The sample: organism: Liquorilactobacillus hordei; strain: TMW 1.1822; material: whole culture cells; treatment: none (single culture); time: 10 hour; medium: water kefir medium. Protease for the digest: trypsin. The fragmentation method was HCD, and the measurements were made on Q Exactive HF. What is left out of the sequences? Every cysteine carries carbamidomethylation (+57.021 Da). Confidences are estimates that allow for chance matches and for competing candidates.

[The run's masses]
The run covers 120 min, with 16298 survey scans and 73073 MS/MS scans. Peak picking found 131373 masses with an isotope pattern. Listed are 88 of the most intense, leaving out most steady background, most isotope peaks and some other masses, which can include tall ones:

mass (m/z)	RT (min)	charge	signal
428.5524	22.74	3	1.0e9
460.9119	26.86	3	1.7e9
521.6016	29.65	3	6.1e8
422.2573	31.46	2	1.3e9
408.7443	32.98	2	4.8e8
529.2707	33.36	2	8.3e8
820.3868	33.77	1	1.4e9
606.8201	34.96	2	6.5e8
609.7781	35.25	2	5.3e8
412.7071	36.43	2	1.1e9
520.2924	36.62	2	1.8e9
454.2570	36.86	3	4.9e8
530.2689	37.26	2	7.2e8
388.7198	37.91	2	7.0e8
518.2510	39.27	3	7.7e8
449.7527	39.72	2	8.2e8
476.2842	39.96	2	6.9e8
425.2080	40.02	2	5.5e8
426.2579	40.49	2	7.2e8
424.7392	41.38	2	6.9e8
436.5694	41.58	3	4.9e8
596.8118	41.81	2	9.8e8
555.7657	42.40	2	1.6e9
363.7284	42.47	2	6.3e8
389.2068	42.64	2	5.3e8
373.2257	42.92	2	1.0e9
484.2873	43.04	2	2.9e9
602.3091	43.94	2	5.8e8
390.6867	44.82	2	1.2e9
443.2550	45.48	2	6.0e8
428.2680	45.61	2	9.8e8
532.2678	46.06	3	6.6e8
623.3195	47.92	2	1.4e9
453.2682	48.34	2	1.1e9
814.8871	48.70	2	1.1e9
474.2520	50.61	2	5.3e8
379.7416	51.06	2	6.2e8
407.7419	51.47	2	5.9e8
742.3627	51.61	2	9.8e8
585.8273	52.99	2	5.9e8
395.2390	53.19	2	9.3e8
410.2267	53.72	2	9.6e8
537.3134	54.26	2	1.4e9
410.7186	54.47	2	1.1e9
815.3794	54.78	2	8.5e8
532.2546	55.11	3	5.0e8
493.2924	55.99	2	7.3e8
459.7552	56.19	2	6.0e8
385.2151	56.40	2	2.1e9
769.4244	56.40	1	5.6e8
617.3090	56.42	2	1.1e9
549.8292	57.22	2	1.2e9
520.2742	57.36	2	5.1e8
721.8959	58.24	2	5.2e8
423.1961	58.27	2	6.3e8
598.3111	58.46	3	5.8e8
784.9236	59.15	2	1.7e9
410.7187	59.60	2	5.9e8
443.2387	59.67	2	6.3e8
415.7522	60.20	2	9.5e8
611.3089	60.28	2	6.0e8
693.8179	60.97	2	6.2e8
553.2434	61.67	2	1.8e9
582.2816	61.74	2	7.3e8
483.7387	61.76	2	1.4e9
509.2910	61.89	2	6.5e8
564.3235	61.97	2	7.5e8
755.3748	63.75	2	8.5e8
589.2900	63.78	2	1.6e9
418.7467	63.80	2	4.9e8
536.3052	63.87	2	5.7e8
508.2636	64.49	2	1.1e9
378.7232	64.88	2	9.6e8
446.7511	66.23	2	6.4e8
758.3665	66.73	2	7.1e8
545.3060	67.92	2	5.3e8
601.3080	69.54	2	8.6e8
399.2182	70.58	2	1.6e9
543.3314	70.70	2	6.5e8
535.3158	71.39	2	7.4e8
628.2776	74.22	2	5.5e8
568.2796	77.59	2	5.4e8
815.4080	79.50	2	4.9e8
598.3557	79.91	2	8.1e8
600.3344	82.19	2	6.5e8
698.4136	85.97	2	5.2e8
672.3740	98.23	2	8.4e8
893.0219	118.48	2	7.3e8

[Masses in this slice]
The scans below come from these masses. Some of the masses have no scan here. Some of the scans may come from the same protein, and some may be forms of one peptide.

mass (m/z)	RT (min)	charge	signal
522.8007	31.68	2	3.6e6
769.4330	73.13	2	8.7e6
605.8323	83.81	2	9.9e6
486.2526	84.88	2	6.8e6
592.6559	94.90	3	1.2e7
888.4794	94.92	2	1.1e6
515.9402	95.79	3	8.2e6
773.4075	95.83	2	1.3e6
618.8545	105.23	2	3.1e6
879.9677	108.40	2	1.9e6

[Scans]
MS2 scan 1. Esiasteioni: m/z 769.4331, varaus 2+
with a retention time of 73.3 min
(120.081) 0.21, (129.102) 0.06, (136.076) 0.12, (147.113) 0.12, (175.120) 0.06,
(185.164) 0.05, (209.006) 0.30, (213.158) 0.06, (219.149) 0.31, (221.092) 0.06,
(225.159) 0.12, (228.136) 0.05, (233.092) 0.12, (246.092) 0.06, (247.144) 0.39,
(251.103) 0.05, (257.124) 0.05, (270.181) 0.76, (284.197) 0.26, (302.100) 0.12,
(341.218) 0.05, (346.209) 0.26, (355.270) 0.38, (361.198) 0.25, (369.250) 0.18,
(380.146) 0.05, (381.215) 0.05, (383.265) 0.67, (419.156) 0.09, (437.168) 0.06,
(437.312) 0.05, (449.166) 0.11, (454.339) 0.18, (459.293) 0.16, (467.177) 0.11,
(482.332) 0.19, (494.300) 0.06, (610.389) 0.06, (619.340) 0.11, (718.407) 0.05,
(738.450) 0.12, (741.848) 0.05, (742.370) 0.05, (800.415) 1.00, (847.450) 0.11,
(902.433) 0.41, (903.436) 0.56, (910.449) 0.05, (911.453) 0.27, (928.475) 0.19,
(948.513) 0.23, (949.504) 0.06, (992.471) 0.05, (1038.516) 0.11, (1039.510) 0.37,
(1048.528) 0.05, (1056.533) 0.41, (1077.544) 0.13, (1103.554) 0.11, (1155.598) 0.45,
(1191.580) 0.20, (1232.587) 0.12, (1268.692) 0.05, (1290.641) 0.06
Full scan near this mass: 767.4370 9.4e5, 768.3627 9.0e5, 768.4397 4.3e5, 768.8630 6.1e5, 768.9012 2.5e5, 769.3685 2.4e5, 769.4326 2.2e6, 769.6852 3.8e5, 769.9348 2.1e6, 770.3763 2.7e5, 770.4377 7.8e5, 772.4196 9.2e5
Fragment assignments:
147.113 y1+ +K
346.209 y3+ +AQ
459.293 y4+ +I
800.415 y7+ +PED
928.475 y8+ +Q
1056.533 y9+ +Q
1155.598 y10+ +V
1268.692 y11+ +L
270.181 b3+ +VGL
383.265 b4+ +L
482.332 b5+ +V
610.389 b6+ +Q
738.450 b7+ +Q
911.453 y8-NH3+
1038.516 y9-H2O+
1039.510 y9-NH3+
129.102 a2+
355.270 a4+
454.339 a5+
185.164 int. LV-CO
213.158 int. LV
228.136 int. VQ
257.124 int. QQ
284.197 int. GLL
341.218 int. LVQ
Sequence: VGLLVQQPEDIAQK
ID confidence: 99%
Source protein: Short-chain dehydrogenase (BSQ49_07770, A0A3Q8CA16, Liquorilactobacillus hordei)
Probably co-isolated: VFVNETEVTTEIR/2 at m/z 768.90, with y1+ 175.120, b2+ 247.144, y5+ 619.340, y6+ 718.407, y7+ 847.450, y9+ 1077.544, y10+ 1191.580

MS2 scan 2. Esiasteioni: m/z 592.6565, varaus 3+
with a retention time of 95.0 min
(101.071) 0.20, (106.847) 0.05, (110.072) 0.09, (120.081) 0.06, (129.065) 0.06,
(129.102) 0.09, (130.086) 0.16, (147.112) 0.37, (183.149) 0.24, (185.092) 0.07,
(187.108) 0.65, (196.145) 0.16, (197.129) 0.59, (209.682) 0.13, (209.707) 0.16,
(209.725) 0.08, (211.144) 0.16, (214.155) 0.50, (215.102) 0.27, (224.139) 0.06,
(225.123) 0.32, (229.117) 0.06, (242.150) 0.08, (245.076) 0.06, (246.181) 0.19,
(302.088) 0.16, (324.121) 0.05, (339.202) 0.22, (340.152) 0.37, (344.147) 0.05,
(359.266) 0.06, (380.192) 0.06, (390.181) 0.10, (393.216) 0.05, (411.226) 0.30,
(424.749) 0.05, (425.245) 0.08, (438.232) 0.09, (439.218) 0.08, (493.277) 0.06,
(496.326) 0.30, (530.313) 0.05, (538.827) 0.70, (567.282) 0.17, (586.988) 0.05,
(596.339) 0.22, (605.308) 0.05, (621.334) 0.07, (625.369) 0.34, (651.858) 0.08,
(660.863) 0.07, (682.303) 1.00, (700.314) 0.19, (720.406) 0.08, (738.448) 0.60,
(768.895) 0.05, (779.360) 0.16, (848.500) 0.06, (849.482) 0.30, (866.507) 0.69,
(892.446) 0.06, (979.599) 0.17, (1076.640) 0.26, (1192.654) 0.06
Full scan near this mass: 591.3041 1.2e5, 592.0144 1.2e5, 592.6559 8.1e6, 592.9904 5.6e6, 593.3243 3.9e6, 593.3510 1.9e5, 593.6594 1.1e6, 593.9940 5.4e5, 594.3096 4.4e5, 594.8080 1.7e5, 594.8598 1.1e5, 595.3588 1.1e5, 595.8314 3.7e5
Fragment assignments:
147.112 y1+ +K
246.181 y2+ +V
359.266 y3+ +L
496.326 y4+ +H
625.369 y5+ +E
738.448 y6+ +I
866.507 y7+ +Q
979.599 y8+ +L
1076.640 y9+ +P
538.827 y9++
596.339 y10++ +D
660.863 y11++ +E
242.150 b2+ +QL
700.314 b6+
129.102 y1-H2O+
130.086 y1-NH3+
848.500 y7-H2O+
849.482 y7-NH3+
424.749 y7-H2O++
425.245 y7-NH3++
530.313 y9-NH3++
651.858 y11-H2O++
224.139 b2-H2O+
225.123 b2-NH3+
340.152 b3-NH3+
438.232 b4-H2O+
439.218 b4-NH3+
567.282 b5-H2O+
682.303 b6-H2O+
779.360 b7-H2O+
892.446 b8-H2O+
101.071 a1+
214.155 a2+
586.988 precursor-NH3+++
183.149 int. PL-CO
187.108 int. DV-CO
211.144 int. PL
215.102 int. DV
229.117 int. LD
245.076 int. ED
339.202 int. PLQ
344.147 int. DVE
380.192 int. IEH
493.277 int. IEHL
110.072 imm(H)
Sequence: QLDVEDPLQIEHLVK
ID confidence: 99%
Source protein: Short-chain dehydrogenase (BSQ49_07770, A0A3Q8CA16, Liquorilactobacillus hordei)

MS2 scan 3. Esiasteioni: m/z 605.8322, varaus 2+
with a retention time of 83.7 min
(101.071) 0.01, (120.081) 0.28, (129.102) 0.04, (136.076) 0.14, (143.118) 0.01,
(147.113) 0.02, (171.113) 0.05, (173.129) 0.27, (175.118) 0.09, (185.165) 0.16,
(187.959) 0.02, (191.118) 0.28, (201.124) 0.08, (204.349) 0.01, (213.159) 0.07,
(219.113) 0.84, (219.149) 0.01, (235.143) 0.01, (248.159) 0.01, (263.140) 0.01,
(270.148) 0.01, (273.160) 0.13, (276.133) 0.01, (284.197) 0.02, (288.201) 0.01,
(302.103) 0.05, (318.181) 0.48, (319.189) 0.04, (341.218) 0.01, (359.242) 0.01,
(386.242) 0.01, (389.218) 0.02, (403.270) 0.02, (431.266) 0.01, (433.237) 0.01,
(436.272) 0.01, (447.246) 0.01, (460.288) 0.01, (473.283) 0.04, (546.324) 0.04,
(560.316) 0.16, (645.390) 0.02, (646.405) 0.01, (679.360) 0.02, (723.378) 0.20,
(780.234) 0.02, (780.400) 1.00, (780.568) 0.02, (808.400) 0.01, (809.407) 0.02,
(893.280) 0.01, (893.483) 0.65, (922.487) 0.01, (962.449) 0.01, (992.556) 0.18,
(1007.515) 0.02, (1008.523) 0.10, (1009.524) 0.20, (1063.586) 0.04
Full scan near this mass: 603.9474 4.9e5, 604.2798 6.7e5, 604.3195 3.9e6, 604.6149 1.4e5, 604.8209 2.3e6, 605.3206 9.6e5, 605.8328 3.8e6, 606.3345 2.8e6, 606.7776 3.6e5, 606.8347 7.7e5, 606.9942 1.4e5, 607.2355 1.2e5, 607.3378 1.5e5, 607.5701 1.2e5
Fragment assignments:
175.118 y1+ +R
288.201 y2+ +L
359.242 y3+ +A
473.283 y4+ +N
560.316 y5+ +S
723.378 y6+ +Y
780.400 y7+ +G
893.483 y8+ +L
447.246 y8++
992.556 y9+ +V
1063.586 y10+ +A
219.113 b2+ +FA
318.181 b3+ +V
431.266 b4+ +L
191.118 a2+
403.270 a4+
143.118 int. AV-CO
171.113 int. AV
185.165 int. VL-CO
213.159 int. VL
284.197 int. AVL
341.218 int. AVLG
120.081 imm(F)
136.076 imm(Y)
Sequence: FAVLGYSNALR
ID confidence: 99%
Source protein: Short-chain dehydrogenase (BSQ49_07770, A0A3Q8CA16, Liquorilactobacillus hordei)

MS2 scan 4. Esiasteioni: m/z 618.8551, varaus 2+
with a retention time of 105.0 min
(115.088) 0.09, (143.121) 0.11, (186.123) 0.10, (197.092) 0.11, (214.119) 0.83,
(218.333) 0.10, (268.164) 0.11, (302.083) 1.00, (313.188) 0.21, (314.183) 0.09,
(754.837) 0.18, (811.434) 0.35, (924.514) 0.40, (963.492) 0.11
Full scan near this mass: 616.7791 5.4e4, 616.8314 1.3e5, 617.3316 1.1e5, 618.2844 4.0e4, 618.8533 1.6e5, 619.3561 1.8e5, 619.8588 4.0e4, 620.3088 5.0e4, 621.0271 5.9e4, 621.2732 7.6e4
Fragment assignments:
811.434 y7+
924.514 y8+ +L
214.119 b2+ +VN
313.188 b3+ +V
197.092 b2-NH3+
186.123 a2+
Sequence: VNVLGLMYLSK
ID confidence: 90%
Source protein: Short-chain dehydrogenase (BSQ49_07770, A0A3Q8CA16, Liquorilactobacillus hordei)

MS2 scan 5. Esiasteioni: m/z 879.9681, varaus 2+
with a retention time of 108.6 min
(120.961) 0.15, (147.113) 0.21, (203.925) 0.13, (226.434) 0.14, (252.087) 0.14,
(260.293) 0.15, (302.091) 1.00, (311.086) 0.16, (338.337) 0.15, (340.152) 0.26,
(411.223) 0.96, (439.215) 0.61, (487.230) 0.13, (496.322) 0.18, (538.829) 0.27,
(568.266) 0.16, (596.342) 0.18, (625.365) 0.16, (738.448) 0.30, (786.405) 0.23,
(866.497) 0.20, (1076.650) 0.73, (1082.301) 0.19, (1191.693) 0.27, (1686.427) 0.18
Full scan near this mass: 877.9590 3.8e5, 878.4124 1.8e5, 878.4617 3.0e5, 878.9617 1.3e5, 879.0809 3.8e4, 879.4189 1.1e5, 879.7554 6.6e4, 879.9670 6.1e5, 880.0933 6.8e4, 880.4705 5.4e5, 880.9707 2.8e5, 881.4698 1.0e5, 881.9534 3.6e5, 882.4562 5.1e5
Compared with scan 2, the neutral mass is about 17.03 Da lighter. Shared peaks include that scan's y1+, y4+, y5+, y6+, y7+, y9+, y9++ and y10++.
Fragment assignments:
147.113 y1+ +K
496.322 y4+ +HLV
625.365 y5+ +E
738.448 y6+ +I
866.497 y7+ +Q
1076.650 y9+ +PL
538.829 y9++
1191.693 y10+ +D
596.342 y10++
340.152 b3+ +[-17.0265]-QLD
439.215 b4+ +V
568.266 b5+ +E
411.223 a4+
Sequence: [-17.0265]-QLDVEDPLQIEHLVK
ID confidence: 99%
Source protein: Short-chain dehydrogenase (BSQ49_07770, A0A3Q8CA16, Liquorilactobacillus hordei)

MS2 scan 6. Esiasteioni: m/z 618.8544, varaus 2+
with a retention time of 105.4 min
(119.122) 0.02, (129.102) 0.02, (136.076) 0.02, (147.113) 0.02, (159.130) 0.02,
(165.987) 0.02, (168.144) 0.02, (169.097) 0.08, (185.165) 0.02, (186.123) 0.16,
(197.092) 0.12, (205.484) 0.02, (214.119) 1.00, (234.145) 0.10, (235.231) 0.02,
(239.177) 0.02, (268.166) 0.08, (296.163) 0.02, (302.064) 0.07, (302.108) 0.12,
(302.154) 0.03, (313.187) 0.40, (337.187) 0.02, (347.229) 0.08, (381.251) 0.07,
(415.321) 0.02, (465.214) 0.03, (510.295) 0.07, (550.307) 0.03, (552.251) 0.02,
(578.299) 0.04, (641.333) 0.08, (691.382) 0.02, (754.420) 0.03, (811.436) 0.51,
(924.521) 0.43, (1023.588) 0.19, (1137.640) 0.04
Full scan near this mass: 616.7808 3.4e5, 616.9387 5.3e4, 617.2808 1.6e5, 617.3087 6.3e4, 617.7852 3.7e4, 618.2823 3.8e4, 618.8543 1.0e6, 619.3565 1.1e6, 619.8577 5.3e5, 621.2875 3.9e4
Same precursor as scan 4 and at about the same time. Shared peaks include that scan's b2+, b3+, y7+ and y8+.
Fragment assignments:
147.113 y1+ +K
234.145 y2+ +S
347.229 y3+ +L
510.295 y4+ +Y
641.333 y5+ +M
754.420 y6+ +L
811.436 y7+ +G
924.521 y8+ +L
1023.588 y9+ +V
1137.640 y10+ +N
214.119 b2+ +VN
313.187 b3+ +V
129.102 y1-H2O+
197.092 b2-NH3+
296.163 b3-NH3+
186.123 a2+
302.154 int. GLM
465.214 int. GLMY
136.076 imm(Y)
Sequence: VNVLGLMYLSK
ID confidence: 99%
Source protein: Short-chain dehydrogenase (BSQ49_07770, A0A3Q8CA16, Liquorilactobacillus hordei)

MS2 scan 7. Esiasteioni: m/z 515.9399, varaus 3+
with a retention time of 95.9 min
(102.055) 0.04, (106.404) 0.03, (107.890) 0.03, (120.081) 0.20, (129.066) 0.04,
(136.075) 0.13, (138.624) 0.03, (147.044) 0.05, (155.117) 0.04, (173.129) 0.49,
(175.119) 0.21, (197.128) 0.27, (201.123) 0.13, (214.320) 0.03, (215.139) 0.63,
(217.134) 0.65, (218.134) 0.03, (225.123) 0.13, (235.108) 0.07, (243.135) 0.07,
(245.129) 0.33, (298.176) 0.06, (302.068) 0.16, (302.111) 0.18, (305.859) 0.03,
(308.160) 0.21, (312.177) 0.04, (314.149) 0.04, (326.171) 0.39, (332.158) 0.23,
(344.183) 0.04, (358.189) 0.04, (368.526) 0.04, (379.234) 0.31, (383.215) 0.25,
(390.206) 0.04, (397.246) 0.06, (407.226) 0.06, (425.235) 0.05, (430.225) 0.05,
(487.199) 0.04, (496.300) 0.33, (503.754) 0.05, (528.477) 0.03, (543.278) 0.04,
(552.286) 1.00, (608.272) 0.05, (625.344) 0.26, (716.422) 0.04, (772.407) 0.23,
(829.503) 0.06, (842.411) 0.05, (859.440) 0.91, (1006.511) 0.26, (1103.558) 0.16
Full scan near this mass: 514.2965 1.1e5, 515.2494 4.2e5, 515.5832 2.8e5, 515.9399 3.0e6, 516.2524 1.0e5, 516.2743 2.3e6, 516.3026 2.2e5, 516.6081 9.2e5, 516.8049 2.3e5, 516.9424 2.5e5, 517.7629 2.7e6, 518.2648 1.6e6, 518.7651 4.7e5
Fragment assignments:
175.119 y1+ +R
312.177 y2+ +H
383.215 y3+ +A
496.300 y4+ +I
625.344 y5+ +E
772.407 y6+ +F
859.440 y7+ +S
430.225 y7++
1006.511 y8+ +F
503.754 y8++
1103.558 y9+ +P
552.286 y9++
243.135 b2+ +EL
344.183 b3+ +T
842.411 y7-NH3+
543.278 y9-H2O++
225.123 b2-H2O+
326.171 b3-H2O+
425.235 b4-H2O+
102.055 a1+
215.139 a2+
173.129 int. TV-CO
197.128 int. VP
201.123 int. TV
217.134 int. PF-CO
235.108 int. FS
245.129 int. PF
298.176 int. TVP
314.149 int. PFS-H2O
332.158 int. PFS
608.272 int. PFSFE
120.081 imm(F)
218.134 int. PF-CO M+1
Sequence: ELTVPFSFEIAHR
ID confidence: 99%
Source protein: Short-chain dehydrogenase (BSQ49_07770, A0A3Q8CA16, Liquorilactobacillus hordei)

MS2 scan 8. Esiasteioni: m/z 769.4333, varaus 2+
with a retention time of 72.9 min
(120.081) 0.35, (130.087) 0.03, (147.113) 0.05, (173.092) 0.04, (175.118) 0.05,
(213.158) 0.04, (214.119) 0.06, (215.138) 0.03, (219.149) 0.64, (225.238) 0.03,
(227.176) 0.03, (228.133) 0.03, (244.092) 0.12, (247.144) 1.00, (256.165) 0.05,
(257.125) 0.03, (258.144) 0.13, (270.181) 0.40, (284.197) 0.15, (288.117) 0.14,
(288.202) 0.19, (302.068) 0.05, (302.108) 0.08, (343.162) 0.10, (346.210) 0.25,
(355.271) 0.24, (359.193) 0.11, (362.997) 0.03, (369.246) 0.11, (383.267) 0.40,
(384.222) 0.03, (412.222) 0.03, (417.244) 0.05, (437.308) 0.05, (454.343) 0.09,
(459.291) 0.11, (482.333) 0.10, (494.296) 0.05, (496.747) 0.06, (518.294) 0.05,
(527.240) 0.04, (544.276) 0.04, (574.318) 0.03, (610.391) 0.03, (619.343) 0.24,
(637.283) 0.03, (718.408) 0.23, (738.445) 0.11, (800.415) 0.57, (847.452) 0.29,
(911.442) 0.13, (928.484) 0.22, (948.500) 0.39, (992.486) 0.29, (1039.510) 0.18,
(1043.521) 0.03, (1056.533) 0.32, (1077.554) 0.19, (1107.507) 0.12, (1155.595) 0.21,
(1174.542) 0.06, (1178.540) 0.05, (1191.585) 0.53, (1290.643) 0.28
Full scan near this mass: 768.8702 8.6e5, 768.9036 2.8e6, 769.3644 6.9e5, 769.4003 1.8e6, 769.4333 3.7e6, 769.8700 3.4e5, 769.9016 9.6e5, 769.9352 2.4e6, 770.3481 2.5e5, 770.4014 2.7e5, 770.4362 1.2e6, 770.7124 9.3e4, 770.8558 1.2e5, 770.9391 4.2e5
Same precursor as scan 1 and at about the same time. The peaks in common include scan 1's b7+, y1+, y3+, y4+, y7+, y8+, y9+ and y10+.
Fragment assignments:
147.113 y1+ +K
346.210 y3+ +AQ
459.291 y4+ +I
574.318 y5+ +D
800.415 y7+ +PE
928.484 y8+ +Q
1056.533 y9+ +Q
1155.595 y10+ +V
270.181 b3+ +VGL
383.267 b4+ +L
482.333 b5+ +V
610.391 b6+ +Q
738.445 b7+ +Q
130.087 y1-NH3+
258.144 y2-NH3+
911.442 y8-NH3+
1039.510 y9-NH3+
355.271 a4+
284.197 int. GLL
Sequence: VGLLVQQPEDIAQK
ID confidence: 99%
Source protein: Short-chain dehydrogenase (BSQ49_07770, A0A3Q8CA16, Liquorilactobacillus hordei)
Probably co-isolated: VFVNETEVTTEIR/2 at m/z 768.90, with y1+ 175.118, b2+ 247.144, y2+ 288.202, y3+ 417.244, y4+ 518.294, y5+ 619.343, y6+ 718.408, y7+ 847.452, y8+ 948.500, y10+ 1191.585

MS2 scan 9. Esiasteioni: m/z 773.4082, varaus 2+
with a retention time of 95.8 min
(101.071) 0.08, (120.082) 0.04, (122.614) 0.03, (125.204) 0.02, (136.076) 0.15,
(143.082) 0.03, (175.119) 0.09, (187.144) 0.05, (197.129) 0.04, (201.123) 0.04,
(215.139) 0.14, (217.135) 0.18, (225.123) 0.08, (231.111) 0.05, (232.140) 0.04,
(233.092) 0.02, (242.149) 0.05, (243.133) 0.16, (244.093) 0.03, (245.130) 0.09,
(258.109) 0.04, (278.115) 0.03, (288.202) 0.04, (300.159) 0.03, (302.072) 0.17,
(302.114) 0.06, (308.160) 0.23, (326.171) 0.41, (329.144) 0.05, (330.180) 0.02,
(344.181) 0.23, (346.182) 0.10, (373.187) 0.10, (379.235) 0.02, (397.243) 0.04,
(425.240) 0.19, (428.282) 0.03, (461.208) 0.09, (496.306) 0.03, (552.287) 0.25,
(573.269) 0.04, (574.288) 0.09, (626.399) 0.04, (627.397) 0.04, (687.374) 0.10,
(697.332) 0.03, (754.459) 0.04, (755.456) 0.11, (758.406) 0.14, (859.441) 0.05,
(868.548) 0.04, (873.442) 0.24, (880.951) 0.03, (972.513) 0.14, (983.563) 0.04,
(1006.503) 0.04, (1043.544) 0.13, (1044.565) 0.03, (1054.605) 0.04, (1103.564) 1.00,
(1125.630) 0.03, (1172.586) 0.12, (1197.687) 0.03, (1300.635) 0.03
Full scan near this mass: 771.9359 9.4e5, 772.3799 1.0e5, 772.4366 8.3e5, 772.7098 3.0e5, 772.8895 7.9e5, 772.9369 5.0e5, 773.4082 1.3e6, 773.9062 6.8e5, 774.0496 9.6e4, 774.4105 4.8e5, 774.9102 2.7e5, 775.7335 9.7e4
The same neutral mass as scan 7, at another charge and at about the same time. Shared peaks include scan 7's b2+, b3+, y1+, y4+, y7+, y8+, y9+ and y9++.
Fragment assignments:
175.119 y1+ +R
496.306 y4+ +IAH
859.441 y7+ +SFE
1006.503 y8+ +F
1103.564 y9+ +P
552.287 y9++
243.133 b2+ +EL
344.181 b3+ +T
687.374 b6+ +VPF
225.123 b2-H2O+
326.171 b3-H2O+
425.240 b4-H2O+
215.139 a2+
197.129 int. VP
201.123 int. TV
120.082 imm(F)
Sequence: ELTVPFSFEIAHR
ID confidence: 99%
Source protein: Short-chain dehydrogenase (BSQ49_07770, A0A3Q8CA16, Liquorilactobacillus hordei)
Probably co-isolated: MLQEAVDALIDNGR/2 at m/z 772.89, with y2+ 232.140, b2+ 245.130, y3+ 346.182, b3+ 373.187, y4+ 461.208, b5+ 573.269, y8+ 873.442, y9+ 972.513, y10+ 1043.544, y11+ 1172.586

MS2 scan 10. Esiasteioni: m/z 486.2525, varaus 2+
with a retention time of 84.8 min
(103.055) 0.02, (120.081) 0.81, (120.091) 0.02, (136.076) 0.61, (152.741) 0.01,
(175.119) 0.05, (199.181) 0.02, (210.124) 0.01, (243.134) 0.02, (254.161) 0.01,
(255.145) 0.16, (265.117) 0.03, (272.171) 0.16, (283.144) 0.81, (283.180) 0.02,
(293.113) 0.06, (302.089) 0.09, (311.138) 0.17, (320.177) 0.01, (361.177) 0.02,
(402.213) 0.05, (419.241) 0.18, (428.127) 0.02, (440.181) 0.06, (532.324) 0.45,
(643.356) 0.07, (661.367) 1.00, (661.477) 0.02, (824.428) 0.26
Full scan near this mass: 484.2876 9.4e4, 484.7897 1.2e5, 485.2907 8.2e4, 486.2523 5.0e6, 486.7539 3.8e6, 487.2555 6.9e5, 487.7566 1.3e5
Fragment assignments:
175.119 y1+ +R
272.171 y2+ +P
419.241 y3+ +F
532.324 y4+ +L
661.367 y5+ +E
824.428 y6+ +Y
311.138 b2+ +FY
440.181 b3+ +E
254.161 y2-H2O+
255.145 y2-NH3+
402.213 y3-NH3+
643.356 y5-H2O+
283.144 a2+
243.134 int. EL
265.117 int. YE-CO
293.113 int. YE
120.081 imm(F)
136.076 imm(Y)
Sequence: FYELFPR
ID confidence: 99%
Source protein: Short-chain dehydrogenase (BSQ49_07770, A0A3Q8CA16, Liquorilactobacillus hordei)

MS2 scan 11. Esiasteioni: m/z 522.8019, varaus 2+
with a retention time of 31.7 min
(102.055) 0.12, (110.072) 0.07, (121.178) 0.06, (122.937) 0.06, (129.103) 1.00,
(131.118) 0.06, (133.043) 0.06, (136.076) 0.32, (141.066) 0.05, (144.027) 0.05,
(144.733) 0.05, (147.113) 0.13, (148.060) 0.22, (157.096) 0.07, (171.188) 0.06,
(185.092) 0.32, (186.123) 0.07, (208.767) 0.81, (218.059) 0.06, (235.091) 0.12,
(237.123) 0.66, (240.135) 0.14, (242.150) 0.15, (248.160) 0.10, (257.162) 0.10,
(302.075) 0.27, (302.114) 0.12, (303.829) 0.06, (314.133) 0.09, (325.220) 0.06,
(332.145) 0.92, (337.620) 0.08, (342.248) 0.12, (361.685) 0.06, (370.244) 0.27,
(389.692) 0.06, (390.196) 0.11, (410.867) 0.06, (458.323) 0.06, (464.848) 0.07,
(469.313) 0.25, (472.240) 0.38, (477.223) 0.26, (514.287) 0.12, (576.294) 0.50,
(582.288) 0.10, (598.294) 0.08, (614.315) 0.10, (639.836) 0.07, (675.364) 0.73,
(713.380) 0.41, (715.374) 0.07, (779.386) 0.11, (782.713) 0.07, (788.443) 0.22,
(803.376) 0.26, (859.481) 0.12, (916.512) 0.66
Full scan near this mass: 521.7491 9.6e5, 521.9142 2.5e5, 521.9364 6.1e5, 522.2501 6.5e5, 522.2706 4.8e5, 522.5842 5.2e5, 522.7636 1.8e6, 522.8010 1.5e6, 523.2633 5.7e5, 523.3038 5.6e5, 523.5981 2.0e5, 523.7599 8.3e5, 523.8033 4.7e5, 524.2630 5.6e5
Fragment assignments:
477.223 y4+
576.294 y5+ +V
675.364 y6+ +V
788.443 y7+ +I
859.481 y8+ +A
916.512 y9+ +G
186.123 b2+ +KG
257.162 b3+ +A
370.244 b4+ +I
469.313 b5+ +V
240.135 b3-NH3+
342.248 a4+
514.287 precursor-NH3++
242.150 int. GAI
133.043 imm(C(cam))
Sequence: KGAIVVACAR
ID confidence: 99%
Source protein: Short-chain dehydrogenase (BSQ49_07770, A0A3Q8CA16, Liquorilactobacillus hordei)

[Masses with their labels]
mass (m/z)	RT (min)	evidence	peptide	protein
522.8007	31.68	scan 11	KGAIVVACAR	Short-chain dehydrogenase (A0A3Q8CA16)
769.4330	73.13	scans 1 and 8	VGLLVQQPEDIAQK	Short-chain dehydrogenase (A0A3Q8CA16)
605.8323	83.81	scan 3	FAVLGYSNALR	Short-chain dehydrogenase (A0A3Q8CA16)
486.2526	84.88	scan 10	FYELFPR	Short-chain dehydrogenase (A0A3Q8CA16)
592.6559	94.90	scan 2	QLDVEDPLQIEHLVK	Short-chain dehydrogenase (A0A3Q8CA16)
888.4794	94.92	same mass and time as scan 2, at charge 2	QLDVEDPLQIEHLVK	Short-chain dehydrogenase (A0A3Q8CA16)
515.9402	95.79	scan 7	ELTVPFSFEIAHR	Short-chain dehydrogenase (A0A3Q8CA16)
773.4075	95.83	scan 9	ELTVPFSFEIAHR	Short-chain dehydrogenase (A0A3Q8CA16)
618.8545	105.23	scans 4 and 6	VNVLGLMYLSK	Short-chain dehydrogenase (A0A3Q8CA16)
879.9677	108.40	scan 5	[-17.0265]-QLDVEDPLQIEHLVK	Short-chain dehydrogenase (A0A3Q8CA16)

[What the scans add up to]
- Scans 1, 2, 3, 4, 5, 6, 7, 8, 9, 10 and 11: 7 peptides of Short-chain dehydrogenase (BSQ49_07770, A0A3Q8CA16, Liquorilactobacillus hordei). These scans cover residues 35-44, 68-82, 120-130, 167-177, 213-226 and 237-256 of its 269 residues.